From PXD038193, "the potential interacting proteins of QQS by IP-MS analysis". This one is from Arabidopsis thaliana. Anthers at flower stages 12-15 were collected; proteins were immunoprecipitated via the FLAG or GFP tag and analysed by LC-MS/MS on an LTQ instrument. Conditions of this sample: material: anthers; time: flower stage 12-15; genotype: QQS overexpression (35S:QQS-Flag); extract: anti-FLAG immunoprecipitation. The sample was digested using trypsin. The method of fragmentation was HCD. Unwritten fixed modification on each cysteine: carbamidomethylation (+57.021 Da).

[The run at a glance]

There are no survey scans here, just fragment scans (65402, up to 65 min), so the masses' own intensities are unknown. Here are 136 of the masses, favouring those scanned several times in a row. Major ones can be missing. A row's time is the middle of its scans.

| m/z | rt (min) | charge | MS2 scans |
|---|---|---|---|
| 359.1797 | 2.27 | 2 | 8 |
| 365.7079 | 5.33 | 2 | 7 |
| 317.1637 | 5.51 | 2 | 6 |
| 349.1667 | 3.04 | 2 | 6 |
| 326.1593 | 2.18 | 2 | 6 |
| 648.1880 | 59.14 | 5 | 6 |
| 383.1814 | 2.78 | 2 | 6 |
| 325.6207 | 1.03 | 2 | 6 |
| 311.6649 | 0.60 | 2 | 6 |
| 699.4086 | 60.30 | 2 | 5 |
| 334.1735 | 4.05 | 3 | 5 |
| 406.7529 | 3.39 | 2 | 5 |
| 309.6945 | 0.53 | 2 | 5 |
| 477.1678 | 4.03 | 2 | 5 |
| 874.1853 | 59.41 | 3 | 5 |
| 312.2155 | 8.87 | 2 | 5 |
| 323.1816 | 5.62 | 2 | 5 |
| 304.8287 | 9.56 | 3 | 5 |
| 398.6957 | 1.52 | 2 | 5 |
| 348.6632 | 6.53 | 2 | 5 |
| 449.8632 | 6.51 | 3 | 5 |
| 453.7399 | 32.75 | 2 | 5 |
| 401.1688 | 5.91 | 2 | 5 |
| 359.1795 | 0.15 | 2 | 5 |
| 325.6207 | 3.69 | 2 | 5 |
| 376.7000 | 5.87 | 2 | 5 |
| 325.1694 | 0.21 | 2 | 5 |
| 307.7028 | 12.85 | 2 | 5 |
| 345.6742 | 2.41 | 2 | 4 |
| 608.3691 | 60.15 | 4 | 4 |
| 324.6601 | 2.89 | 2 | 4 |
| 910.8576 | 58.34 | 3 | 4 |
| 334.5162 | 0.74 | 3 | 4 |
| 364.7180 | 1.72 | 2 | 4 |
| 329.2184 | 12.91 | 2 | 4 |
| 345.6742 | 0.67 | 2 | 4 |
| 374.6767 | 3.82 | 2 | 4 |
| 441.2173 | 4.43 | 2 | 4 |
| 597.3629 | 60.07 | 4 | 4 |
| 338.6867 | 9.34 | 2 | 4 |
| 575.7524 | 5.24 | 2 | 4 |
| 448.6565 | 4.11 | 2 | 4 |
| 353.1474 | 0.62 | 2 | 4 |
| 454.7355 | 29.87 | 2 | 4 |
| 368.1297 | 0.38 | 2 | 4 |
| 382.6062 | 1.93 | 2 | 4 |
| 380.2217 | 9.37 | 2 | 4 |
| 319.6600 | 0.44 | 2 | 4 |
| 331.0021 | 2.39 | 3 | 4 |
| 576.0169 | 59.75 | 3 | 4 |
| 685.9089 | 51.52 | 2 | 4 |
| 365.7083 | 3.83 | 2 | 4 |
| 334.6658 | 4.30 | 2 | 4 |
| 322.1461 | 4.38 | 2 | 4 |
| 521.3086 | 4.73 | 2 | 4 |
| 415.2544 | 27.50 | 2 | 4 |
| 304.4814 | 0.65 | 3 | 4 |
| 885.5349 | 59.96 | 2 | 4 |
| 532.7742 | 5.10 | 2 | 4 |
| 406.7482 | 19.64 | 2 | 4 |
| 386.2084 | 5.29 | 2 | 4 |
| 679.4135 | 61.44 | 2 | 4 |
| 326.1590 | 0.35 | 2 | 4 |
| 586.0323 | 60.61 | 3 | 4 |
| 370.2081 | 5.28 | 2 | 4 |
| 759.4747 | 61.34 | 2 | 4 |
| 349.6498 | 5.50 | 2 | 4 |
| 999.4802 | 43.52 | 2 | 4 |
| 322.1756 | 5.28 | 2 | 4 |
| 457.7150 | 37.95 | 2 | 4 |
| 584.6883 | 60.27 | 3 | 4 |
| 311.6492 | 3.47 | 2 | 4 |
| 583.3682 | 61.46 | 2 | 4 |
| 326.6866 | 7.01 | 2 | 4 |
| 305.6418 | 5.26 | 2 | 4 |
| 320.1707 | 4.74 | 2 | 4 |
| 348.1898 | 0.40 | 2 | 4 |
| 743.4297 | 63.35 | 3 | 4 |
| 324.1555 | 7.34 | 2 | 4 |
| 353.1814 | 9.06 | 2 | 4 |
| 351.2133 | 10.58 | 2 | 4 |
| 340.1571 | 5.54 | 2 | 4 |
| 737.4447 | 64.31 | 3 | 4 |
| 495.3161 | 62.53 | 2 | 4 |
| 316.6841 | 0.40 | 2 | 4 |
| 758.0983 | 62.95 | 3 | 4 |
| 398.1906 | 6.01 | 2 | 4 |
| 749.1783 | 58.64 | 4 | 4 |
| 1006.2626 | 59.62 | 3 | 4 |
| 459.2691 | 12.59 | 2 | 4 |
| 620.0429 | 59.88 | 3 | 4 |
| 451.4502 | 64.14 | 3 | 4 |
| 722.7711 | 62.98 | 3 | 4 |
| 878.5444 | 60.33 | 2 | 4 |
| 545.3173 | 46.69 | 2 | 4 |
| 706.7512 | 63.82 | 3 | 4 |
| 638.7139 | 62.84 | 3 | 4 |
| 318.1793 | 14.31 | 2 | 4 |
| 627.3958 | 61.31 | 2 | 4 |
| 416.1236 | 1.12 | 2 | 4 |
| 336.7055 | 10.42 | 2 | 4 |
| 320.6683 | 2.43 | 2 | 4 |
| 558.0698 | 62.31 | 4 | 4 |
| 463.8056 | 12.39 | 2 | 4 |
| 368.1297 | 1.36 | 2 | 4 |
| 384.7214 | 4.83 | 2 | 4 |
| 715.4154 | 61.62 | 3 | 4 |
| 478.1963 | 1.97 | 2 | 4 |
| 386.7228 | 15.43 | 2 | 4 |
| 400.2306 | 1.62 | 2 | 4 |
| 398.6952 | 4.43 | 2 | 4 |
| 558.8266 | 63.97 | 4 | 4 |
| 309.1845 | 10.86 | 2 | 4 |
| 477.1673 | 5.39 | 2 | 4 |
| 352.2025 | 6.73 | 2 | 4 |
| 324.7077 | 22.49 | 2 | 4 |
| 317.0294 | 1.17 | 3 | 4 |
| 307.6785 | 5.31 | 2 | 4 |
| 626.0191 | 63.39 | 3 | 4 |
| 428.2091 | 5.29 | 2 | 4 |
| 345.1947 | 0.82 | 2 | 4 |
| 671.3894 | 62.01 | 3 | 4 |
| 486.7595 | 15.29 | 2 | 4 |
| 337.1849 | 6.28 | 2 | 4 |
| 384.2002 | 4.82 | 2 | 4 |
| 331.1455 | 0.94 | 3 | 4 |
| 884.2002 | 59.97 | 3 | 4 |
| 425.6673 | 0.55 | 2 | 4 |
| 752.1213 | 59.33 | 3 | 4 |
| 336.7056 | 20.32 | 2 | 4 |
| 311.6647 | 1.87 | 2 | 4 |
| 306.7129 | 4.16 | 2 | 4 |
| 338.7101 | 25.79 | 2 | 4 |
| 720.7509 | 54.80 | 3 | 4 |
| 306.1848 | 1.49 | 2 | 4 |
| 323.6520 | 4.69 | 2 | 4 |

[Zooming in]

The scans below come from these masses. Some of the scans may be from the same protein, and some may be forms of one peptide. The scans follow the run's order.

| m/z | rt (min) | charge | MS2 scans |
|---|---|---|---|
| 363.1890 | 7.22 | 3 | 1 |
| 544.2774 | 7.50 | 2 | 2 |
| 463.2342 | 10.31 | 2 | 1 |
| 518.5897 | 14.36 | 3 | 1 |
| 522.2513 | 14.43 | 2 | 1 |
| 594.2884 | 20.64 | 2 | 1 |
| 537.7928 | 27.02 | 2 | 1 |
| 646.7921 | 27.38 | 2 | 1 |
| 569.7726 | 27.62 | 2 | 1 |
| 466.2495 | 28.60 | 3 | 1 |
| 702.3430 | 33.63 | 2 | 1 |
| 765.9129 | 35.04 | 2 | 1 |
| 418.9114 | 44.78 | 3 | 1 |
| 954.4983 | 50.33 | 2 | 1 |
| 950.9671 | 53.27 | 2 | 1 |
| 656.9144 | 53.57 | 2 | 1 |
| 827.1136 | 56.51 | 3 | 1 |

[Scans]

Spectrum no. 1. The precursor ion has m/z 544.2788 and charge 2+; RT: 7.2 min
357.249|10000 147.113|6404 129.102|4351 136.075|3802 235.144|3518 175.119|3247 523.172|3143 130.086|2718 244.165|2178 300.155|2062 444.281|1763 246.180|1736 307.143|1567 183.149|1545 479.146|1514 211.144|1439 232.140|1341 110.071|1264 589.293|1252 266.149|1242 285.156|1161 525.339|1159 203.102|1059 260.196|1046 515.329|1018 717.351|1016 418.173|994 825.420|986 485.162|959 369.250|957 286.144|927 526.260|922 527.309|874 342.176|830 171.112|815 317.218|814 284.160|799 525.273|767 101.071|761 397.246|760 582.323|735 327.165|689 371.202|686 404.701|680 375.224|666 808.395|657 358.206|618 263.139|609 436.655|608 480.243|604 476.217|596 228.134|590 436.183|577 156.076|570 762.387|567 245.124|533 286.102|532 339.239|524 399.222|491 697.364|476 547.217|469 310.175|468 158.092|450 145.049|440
Ions assigned:
147.11	y1
246.18	y2
317.22	y3
697.36	y6
825.42	y7
263.14	b2
129.10	y1-H2O
130.09	y1-NH3
808.40	y7-NH3
404.70	y7-NH3 2+
235.14	a2
101.07	immonium Q
110.07	immonium H
136.08	immonium Y
Candidate: YVQENHAVK
Certainty: high
Protein: Nuclear transport factor 2 (NTF2) family protein with RNA binding (RRM-RBD-RNP motifs) domain-containing protein (At3g25150, F4J8X6)

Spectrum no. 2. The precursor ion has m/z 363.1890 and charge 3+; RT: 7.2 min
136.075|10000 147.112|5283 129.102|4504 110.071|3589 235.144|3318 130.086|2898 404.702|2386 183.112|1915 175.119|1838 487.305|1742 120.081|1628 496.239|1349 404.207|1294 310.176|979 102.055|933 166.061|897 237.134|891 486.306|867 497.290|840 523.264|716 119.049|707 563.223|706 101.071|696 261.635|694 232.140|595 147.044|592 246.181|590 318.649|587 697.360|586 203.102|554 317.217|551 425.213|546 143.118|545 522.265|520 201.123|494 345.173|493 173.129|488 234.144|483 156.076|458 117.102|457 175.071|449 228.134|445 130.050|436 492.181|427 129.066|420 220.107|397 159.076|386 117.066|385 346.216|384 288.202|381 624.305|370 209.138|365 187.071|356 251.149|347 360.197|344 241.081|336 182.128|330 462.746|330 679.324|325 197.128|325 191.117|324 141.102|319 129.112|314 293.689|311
Same neutral mass as scan 1, at another charge and at about the same time. Shared peaks include that scan's y1, y2, y3 and y6.
Ions assigned:
147.11	y1
246.18	y2
317.22	y3
697.36	y6
462.75	y8 2+
129.10	y1-H2O
130.09	y1-NH3
404.21	y7-H2O 2+
404.70	y7-NH3 2+
235.14	a2
228.13	int(VQ)
101.07	immonium Q
102.06	immonium E
110.07	immonium H
136.08	immonium Y
Candidate: YVQENHAVK
Certainty: high
Protein: Nuclear transport factor 2 (NTF2) family protein with RNA binding (RRM-RBD-RNP motifs) domain-containing protein (At3g25150, F4J8X6)

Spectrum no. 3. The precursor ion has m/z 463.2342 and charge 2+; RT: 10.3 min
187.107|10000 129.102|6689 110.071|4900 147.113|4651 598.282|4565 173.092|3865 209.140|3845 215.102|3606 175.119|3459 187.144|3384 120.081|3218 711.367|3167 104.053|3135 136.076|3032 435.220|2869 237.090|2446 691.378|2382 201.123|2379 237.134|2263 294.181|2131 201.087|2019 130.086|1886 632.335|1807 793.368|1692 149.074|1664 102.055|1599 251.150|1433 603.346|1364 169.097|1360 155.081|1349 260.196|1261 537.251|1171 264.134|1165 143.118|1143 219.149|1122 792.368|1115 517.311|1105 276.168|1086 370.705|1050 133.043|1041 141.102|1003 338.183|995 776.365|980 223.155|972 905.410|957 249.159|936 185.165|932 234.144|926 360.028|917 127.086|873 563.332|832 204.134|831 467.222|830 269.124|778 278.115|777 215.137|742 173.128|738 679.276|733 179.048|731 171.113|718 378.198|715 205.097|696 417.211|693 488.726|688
Ions assigned:
147.11	y1
234.14	y2
378.20	y4
435.22	y5
598.28	y6
711.37	y7
215.10	b2
129.10	y1-H2O
130.09	y1-NH3
417.21	y5-H2O
187.11	a2
136.08	immonium Y
Candidate: DVIYGSGSK
Certainty: high
Protein: Branched-chain-amino-acid aminotransferase-like protein 1 (At3g05190, Q8W0Z7)

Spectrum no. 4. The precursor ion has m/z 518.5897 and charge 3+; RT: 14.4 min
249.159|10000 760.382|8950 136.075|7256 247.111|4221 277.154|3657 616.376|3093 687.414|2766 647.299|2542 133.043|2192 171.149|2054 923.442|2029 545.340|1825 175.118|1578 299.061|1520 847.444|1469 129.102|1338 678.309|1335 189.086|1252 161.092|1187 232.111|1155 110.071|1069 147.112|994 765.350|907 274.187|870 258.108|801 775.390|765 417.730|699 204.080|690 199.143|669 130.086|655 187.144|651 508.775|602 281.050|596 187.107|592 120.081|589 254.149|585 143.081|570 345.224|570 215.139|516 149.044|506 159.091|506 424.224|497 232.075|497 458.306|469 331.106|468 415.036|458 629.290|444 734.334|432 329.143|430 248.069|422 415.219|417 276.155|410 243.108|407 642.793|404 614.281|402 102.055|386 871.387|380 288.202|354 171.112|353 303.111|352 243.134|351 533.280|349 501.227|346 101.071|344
Ions assigned:
175.12	y1
274.19	y2
734.33	y6
871.39	y7
614.28	y10 2+
642.79	y11 2+
678.31	y12 2+
199.14	b2
171.15	a2
102.06	immonium E
110.07	immonium H
Candidate: VVAGELNHDDTEVR
Certainty: fairly high
Protein: Nucleotide exchange factor Fes1 domain-containing protein (AN1_LOCUS15560, A0A654FF51)

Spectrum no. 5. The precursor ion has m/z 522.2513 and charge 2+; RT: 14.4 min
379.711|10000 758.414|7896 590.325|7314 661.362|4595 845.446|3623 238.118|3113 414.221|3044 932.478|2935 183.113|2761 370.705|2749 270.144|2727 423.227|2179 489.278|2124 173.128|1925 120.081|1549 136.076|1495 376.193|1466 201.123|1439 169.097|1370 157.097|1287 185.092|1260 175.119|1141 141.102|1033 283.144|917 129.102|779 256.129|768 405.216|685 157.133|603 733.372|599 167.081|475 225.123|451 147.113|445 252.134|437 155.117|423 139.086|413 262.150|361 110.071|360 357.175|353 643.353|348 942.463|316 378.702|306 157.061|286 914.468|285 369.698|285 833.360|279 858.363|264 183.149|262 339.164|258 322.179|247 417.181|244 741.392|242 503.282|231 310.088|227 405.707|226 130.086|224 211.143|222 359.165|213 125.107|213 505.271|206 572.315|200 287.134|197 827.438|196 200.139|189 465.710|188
Ions assigned:
147.11	y1
503.28	y4
733.37	y6
129.10	y1-H2O
130.09	y1-NH3
283.14	a2
120.08	immonium F
136.08	immonium Y
Candidate: FYTEVQEK
Certainty: fairly high
Protein: (DL)-glycerol-3-phosphatase 1, mitochondrial (GPP1, F4JTE7)

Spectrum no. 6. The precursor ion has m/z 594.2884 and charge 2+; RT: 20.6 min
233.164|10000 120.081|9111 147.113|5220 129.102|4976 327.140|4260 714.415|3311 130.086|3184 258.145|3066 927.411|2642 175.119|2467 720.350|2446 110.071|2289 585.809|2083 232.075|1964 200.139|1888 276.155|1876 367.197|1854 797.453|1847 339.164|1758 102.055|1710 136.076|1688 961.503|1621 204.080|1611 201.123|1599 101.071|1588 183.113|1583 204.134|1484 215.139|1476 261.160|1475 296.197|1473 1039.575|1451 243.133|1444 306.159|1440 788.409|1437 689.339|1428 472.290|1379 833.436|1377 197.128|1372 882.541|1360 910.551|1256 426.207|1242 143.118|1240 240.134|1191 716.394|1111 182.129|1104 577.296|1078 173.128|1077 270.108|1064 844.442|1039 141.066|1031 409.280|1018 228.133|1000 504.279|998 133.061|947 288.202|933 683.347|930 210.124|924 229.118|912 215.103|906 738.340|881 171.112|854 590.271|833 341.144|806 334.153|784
Ions assigned:
133.06	y1
327.14	y3
426.21	y4
683.35	y7
927.41	y9
261.16	b2
233.16	a2
240.13	int(GTV-H2O)
258.15	int(GTV)
102.06	immonium E
110.07	immonium H
120.08	immonium F
Candidate: FIDEGTVVHGN
Certainty: medium
Protein: Nuclear transport factor 2 (NTF2) family protein with RNA binding (RRM-RBD-RNP motifs) domain-containing protein (At3g25150, F4J8X6), if the peptide is right

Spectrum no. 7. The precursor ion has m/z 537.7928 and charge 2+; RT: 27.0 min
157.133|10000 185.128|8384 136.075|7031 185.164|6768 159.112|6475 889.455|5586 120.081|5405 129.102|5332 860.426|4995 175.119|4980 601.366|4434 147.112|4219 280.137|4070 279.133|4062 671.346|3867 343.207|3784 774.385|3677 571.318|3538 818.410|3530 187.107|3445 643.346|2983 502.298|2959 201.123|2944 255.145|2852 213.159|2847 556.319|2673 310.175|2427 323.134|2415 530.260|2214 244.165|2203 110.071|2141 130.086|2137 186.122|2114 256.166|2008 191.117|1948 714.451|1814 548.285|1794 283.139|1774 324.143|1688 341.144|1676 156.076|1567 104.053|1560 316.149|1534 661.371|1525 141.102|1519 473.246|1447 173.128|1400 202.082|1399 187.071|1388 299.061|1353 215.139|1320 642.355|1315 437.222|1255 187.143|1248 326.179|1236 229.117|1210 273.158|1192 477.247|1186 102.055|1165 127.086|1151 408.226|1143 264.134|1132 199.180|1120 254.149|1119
Ions assigned:
175.12	y1
343.21	y3
556.32	y5
671.35	y6
818.41	y7
889.46	y8
185.13	b2
256.17	b3
326.18	y3-NH3
157.13	a2
120.08	immonium F
Candidate: ALAFDNVPAR picked at isotope +1
Certainty: high
Protein: Branched-chain-amino-acid aminotransferase-like protein 1 (At3g05190, Q8W0Z7)

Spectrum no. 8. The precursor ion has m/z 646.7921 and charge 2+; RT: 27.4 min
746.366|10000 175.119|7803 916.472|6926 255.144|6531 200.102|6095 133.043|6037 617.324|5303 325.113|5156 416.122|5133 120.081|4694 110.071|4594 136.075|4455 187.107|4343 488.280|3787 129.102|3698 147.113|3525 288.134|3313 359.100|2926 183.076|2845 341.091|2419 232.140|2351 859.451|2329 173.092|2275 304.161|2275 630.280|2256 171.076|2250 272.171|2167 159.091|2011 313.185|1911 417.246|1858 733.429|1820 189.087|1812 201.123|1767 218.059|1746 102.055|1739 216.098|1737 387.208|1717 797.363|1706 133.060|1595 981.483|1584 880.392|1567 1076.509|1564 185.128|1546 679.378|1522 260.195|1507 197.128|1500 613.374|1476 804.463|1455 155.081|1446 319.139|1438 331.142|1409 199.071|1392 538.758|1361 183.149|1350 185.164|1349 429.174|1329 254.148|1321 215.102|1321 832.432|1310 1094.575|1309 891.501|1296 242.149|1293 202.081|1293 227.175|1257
Ions assigned:
175.12	y1
304.16	y2
417.25	y3
488.28	y4
617.32	y5
746.37	y6
859.45	y7
916.47	y8
1076.51	y9
538.76	y9 2+
199.07	b2-H2O
359.10	b3-H2O
416.12	b4-H2O
102.06	a1
189.09	a2
331.14	int(CGL)
133.04	immonium C(cam)
Candidate: ESCGLEEALER
Certainty: high
Protein: Nucleotide exchange factor Fes1 domain-containing protein (AN1_LOCUS15560, A0A654FF51)

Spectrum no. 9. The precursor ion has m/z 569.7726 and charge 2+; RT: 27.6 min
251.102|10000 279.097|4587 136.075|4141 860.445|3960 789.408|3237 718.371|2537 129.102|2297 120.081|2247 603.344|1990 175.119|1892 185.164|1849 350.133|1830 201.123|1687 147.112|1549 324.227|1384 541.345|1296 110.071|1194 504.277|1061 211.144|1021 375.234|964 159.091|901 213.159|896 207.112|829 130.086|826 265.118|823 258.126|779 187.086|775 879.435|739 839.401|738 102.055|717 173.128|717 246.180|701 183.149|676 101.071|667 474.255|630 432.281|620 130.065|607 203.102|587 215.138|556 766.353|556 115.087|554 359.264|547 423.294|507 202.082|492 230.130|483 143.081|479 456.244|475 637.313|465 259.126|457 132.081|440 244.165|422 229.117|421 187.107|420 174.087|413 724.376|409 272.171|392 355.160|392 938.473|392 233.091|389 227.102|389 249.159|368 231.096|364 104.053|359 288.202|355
Ions assigned:
175.12	y1
288.20	y2
375.23	y3
504.28	y4
603.34	y5
718.37	y6
789.41	y7
860.45	y8
279.10	b2
350.13	b3
251.10	a2
115.09	int(AA-CO)
143.08	int(AA)
173.13	int(SI-CO)
201.12	int(SI)
229.12	int(VE)
102.06	immonium E
136.08	immonium Y
Candidate: DYAADVESIR
Certainty: high
Protein: Nucleotide exchange factor Fes1 domain-containing protein (AN1_LOCUS15560, A0A654FF51)

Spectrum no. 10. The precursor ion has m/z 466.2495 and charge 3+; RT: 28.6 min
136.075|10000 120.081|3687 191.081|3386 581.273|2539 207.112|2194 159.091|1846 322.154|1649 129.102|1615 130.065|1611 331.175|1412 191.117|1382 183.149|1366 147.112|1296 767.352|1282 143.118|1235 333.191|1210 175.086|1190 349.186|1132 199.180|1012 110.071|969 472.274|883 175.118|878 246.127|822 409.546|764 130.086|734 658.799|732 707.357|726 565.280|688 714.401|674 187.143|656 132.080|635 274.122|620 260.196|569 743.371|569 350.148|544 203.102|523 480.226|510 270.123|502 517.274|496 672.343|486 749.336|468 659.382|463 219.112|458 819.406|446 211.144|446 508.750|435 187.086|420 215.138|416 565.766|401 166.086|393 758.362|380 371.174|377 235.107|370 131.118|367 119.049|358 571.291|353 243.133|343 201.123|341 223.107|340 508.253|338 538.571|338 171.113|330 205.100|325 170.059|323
Ions assigned:
175.12	y1
207.11	y3 2+
571.29	y5
672.34	y6
743.37	y7
508.75	y9 2+
409.55	y11 3+
171.11	b2
143.12	a2
110.07	immonium H
Candidate: GIPICIATGTHTR
Certainty: fairly high
Protein: (DL)-glycerol-3-phosphatase 1, mitochondrial (GPP1, F4JTE7)

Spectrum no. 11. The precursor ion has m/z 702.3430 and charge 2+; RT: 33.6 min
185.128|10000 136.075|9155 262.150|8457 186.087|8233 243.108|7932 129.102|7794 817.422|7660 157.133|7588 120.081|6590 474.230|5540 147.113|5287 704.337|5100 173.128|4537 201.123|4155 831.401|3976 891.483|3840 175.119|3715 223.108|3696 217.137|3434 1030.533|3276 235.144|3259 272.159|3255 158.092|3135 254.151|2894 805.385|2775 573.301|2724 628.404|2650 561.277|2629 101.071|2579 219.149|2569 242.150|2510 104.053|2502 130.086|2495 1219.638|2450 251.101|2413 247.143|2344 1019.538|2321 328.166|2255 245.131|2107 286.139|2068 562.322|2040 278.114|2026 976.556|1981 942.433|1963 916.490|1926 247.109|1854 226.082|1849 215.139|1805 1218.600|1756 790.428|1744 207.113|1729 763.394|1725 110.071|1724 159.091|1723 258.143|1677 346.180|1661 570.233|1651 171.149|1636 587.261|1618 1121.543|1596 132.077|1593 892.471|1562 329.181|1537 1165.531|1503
Ions assigned:
175.12	y1
262.15	y2
474.23	y4
573.30	y5
704.34	y6
817.42	y7
916.49	y8
1030.53	y9
1218.60	y11
186.09	b2
243.11	b3
587.26	b6
226.08	b3-NH3
570.23	b6-NH3
158.09	a2
328.17	int(MVP)
104.05	immonium M
Candidate: NAGMNVIMVPDSR
Certainty: high
Protein: (DL)-glycerol-3-phosphatase 1, mitochondrial (GPP1, F4JTE7)
Probably mixed in: IASLQTEVSSLQK (2+, m/z 702.39): y1 147.11, b2 185.13, b3 272.16, y5 562.32, y7 790.43, y8 891.48, y9 1019.54

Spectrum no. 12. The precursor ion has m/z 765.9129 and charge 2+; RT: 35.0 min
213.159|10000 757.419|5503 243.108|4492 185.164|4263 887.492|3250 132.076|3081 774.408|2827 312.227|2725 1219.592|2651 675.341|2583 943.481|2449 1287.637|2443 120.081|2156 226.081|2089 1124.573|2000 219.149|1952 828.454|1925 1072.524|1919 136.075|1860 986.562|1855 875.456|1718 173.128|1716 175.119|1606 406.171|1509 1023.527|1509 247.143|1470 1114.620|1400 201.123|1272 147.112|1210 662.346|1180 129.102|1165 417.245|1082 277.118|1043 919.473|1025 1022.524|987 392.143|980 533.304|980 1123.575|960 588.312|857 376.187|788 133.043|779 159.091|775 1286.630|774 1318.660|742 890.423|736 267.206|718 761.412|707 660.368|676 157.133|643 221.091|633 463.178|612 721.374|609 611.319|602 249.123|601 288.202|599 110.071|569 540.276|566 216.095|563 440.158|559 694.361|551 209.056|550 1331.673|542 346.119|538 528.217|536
Ions assigned:
147.11	y1
417.25	y4
660.37	y7
757.42	y8
828.45	y9
943.48	y10
1072.52	y11
1219.59	y12
1318.66	y13
213.16	b2
312.23	b3
774.41	b7
129.10	y1-H2O
201.12	y2-NH3
185.16	a2
219.15	int(VF-CO)
247.14	int(VF)
249.12	int(FE-CO)
277.12	int(FE)
376.19	int(VFE)
392.14	int(FED)
463.18	int(FEDA)
540.28	int(PSGVQA)
120.08	immonium F
Candidate: VLVFEDAPSGVQAAK
Certainty: high
Protein: (DL)-glycerol-3-phosphatase 1, mitochondrial (GPP1, F4JTE7)

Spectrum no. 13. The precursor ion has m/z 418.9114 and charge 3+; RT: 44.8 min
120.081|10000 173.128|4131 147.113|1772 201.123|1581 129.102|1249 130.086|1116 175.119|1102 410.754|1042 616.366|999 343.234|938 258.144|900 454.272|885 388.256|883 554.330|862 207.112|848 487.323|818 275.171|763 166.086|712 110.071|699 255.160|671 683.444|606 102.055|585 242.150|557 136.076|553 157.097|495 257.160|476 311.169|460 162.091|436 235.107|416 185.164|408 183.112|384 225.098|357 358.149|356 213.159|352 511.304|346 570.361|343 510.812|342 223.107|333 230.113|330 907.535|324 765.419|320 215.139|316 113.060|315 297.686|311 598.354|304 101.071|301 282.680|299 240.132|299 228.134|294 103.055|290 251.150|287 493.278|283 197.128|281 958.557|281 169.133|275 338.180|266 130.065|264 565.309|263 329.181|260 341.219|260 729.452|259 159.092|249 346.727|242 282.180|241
Ions assigned:
147.11	y1
343.23	y3
570.36	y5
683.44	y6
410.75	y7 2+
907.54	y8
454.27	y8 2+
510.81	y9 2+
554.33	y10 2+
235.11	b2
129.10	y1-H2O
130.09	y1-NH3
207.11	a2
169.13	int(PV-CO)
173.13	int(SL-CO)
183.11	int(SL-H2O)
197.13	int(PV)
201.12	int(SL)
225.10	int(SH)
228.13	int(LN)
251.15	int(HL)
338.18	int(LSH)
341.22	int(LNL)
110.07	immonium H
120.08	immonium F
Candidate: FSLSHLNLPVK
Certainty: high
Protein: Serine carboxypeptidase 24 (SCPL24, Q9M099)

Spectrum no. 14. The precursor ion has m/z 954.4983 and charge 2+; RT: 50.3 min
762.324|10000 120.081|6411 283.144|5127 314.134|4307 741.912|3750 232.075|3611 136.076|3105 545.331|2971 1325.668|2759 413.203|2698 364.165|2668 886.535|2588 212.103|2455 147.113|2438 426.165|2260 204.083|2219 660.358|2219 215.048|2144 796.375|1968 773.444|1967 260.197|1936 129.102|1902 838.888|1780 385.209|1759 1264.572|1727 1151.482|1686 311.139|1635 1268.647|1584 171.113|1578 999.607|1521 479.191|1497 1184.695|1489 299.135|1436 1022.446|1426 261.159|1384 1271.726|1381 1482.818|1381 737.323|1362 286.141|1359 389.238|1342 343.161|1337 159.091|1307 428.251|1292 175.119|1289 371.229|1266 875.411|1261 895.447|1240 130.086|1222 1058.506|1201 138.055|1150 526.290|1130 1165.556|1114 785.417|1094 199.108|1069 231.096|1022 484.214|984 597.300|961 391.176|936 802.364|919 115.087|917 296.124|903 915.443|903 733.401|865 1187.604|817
Ions assigned:
147.11	y1
260.20	y2
389.24	y3
545.33	y5
660.36	y6
773.44	y7
886.54	y8
999.61	y9
1184.70	y11
1271.73	y12
1482.82	y14
741.91	y14 2+
311.14	b2
426.17	b3
1022.45	b9
129.10	y1-H2O
130.09	y1-NH3
371.23	y3-H2O
733.40	y14-NH3 2+
283.14	a2
286.14	int(LDG)
299.14	int(PNS)
385.21	int(LDGV)
484.21	int(PNSGQ)
597.30	int(PNSGQI)
120.08	immonium F
136.08	immonium Y
Candidate: FYDPNSGQILLDGVEIK
Certainty: fairly high
Protein: ABC transporter B family member 19 (ABCB19, Q9LJX0)

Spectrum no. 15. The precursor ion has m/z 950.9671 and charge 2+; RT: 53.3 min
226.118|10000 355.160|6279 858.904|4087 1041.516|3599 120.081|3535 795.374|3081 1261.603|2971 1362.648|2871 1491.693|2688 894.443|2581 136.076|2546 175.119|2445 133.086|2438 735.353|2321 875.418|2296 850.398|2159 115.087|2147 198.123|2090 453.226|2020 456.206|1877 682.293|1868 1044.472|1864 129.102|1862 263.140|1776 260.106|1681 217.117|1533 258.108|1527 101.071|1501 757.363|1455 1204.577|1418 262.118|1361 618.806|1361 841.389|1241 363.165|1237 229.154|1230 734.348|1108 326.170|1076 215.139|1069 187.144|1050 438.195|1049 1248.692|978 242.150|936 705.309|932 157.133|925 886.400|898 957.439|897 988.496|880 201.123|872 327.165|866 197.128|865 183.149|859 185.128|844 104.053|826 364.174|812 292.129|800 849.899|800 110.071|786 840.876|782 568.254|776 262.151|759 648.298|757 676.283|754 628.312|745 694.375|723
Ions assigned:
175.12	y1
453.23	y3
568.25	y4
682.29	y5
795.37	y6
894.44	y7
1041.52	y8
1204.58	y9
1261.60	y10
1362.65	y11
1491.69	y12
858.90	y14 2+
185.13	b2
849.90	y14-H2O 2+
850.40	y14-NH3 2+
157.13	a2
355.16	int(PQE)
456.21	int(PQET)
101.07	immonium Q
104.05	immonium M
120.08	immonium F
136.08	immonium Y
Candidate: LAPQETGYFVLNDMFR
Certainty: high
Protein: Nuclear transport factor 2 (NTF2) family protein with RNA binding (RRM-RBD-RNP motifs) domain-containing protein (At3g25150, F4J8X6)

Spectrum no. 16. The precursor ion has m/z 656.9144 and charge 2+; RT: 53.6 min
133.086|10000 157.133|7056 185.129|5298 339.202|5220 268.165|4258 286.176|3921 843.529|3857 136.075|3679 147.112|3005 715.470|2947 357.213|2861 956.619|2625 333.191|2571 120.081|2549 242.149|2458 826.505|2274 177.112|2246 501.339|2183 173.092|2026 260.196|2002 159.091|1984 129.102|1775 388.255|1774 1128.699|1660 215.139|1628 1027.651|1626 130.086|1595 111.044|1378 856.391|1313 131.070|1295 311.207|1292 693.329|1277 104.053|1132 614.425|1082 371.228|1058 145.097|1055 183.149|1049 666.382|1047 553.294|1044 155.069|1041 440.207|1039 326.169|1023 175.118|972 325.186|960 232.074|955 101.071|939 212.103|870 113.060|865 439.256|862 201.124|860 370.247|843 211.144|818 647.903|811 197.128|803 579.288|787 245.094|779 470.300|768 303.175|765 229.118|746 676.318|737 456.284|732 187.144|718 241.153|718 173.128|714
Ions assigned:
147.11	y1
260.20	y2
388.26	y3
501.34	y4
614.43	y5
715.47	y6
843.53	y7
956.62	y8
1027.65	y9
1128.70	y10
185.13	b2
286.18	b3
357.21	b4
470.30	b5
129.10	y1-H2O
130.09	y1-NH3
370.25	y3-H2O
371.23	y3-NH3
826.51	y7-NH3
268.17	b3-H2O
339.20	b4-H2O
157.13	a2
647.90	prec-H2O 2+
145.10	int(TA-CO)
173.09	int(TA)
187.14	int(LT-CO)
197.13	int(LT-H2O)
215.14	int(LT)
242.15	int(IQ)
456.28	int(IQTL)
101.07	immonium Q
Candidate: ALTAIQTLLQLK
Certainty: high
Protein: Nucleotide exchange factor Fes1 domain-containing protein (AN1_LOCUS15560, A0A654FF51)

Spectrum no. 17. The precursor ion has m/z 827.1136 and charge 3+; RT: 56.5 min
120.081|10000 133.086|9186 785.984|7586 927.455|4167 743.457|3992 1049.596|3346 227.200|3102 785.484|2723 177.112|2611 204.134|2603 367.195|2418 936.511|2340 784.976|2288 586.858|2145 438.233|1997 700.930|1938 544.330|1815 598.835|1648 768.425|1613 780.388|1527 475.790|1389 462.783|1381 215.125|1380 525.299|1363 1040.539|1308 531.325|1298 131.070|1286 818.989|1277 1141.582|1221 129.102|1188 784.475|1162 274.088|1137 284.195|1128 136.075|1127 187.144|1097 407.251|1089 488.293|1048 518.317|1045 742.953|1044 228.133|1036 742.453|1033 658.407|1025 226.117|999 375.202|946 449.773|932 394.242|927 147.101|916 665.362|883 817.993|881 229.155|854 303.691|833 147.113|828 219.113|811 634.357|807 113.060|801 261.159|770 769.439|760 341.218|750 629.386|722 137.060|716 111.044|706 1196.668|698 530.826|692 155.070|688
Ions assigned:
147.11	y1
204.13	y2
367.20	y3
438.23	y4
665.36	y6
780.39	y7
927.46	y8
1040.54	y9
1141.58	y10
284.20	b3
768.43	b7
936.51	b9
1049.60	b10
1196.67	b11
129.10	y1-H2O
341.22	int(LVQ)
120.08	immonium F
136.08	immonium Y
Candidate: IGLVQQEPALFAATIFDNIAYGK
Certainty: high
Protein: ABC transporter B family member 19 (ABCB19, Q9LJX0)

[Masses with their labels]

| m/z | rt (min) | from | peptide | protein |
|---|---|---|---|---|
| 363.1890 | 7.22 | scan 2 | YVQENHAVK | Nuclear transport factor 2 (NTF2) family protein with RNA binding (RRM-RBD-RNP motifs) domain-containing protein (F4J8X6) |
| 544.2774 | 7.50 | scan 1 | YVQENHAVK | Nuclear transport factor 2 (NTF2) family protein with RNA binding (RRM-RBD-RNP motifs) domain-containing protein (F4J8X6) |
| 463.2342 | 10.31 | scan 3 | DVIYGSGSK | At3g05190 |
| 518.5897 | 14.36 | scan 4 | VVAGELNHDDTEVR | Nucleotide exchange factor Fes1 domain-containing protein (A0A654FF51) |
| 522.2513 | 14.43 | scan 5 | FYTEVQEK | GPP1 |
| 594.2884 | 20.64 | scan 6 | FIDEGTVVHGN (uncertain) | Nuclear transport factor 2 (NTF2) family protein with RNA binding (RRM-RBD-RNP motifs) domain-containing protein (F4J8X6), if the peptide is right |
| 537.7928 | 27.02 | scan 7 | ALAFDNVPAR picked at isotope +1 | At3g05190 |
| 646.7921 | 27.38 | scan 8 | ESCGLEEALER | Nucleotide exchange factor Fes1 domain-containing protein (A0A654FF51) |
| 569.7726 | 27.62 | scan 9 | DYAADVESIR | Nucleotide exchange factor Fes1 domain-containing protein (A0A654FF51) |
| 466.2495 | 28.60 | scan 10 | GIPICIATGTHTR | GPP1 |
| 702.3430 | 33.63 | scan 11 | NAGMNVIMVPDSR | GPP1 |
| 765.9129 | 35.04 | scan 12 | VLVFEDAPSGVQAAK | GPP1 |
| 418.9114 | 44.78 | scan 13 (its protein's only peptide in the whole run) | FSLSHLNLPVK | SCPL24 (rests on one peptide) |
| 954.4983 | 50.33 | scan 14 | FYDPNSGQILLDGVEIK | ABCB19 |
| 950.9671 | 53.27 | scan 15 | LAPQETGYFVLNDMFR | Nuclear transport factor 2 (NTF2) family protein with RNA binding (RRM-RBD-RNP motifs) domain-containing protein (F4J8X6) |
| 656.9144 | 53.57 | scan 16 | ALTAIQTLLQLK | Nucleotide exchange factor Fes1 domain-containing protein (A0A654FF51) |
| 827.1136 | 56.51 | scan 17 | IGLVQQEPALFAATIFDNIAYGK | ABCB19 |

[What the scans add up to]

- Scans 1, 2 and 15: 2 peptides of Nuclear transport factor 2 (NTF2) family protein with RNA binding (RRM-RBD-RNP motifs) domain-containing protein (At3g25150, F4J8X6). These scans cover residues 218-233 and 276-284 of its 587 residues. Scan 6 may belong here too.
- Scans 3 and 7: 2 peptides of Branched-chain-amino-acid aminotransferase-like protein 1 (At3g05190, Q8W0Z7). These scans cover residues 69-77 and 318-327 of its 555 residues.
- Scans 4, 8, 9 and 16: 4 peptides of Nucleotide exchange factor Fes1 domain-containing protein (AN1_LOCUS15560, A0A654FF51). These scans cover residues 164-177, 313-324, 333-343 and 359-368 of its 382 residues.
- Scans 5, 10, 11 and 12: 4 peptides of (DL)-glycerol-3-phosphatase 1, mitochondrial (GPP1, F4JTE7). These scans cover residues 88-95, 171-183 and 237-264 of its 298 residues.
- Scans 14 and 17: 2 peptides of ABC transporter B family member 19 (ABCB19, Q9LJX0). These scans cover residues 416-432 and 1088-1110 of its 1252 residues.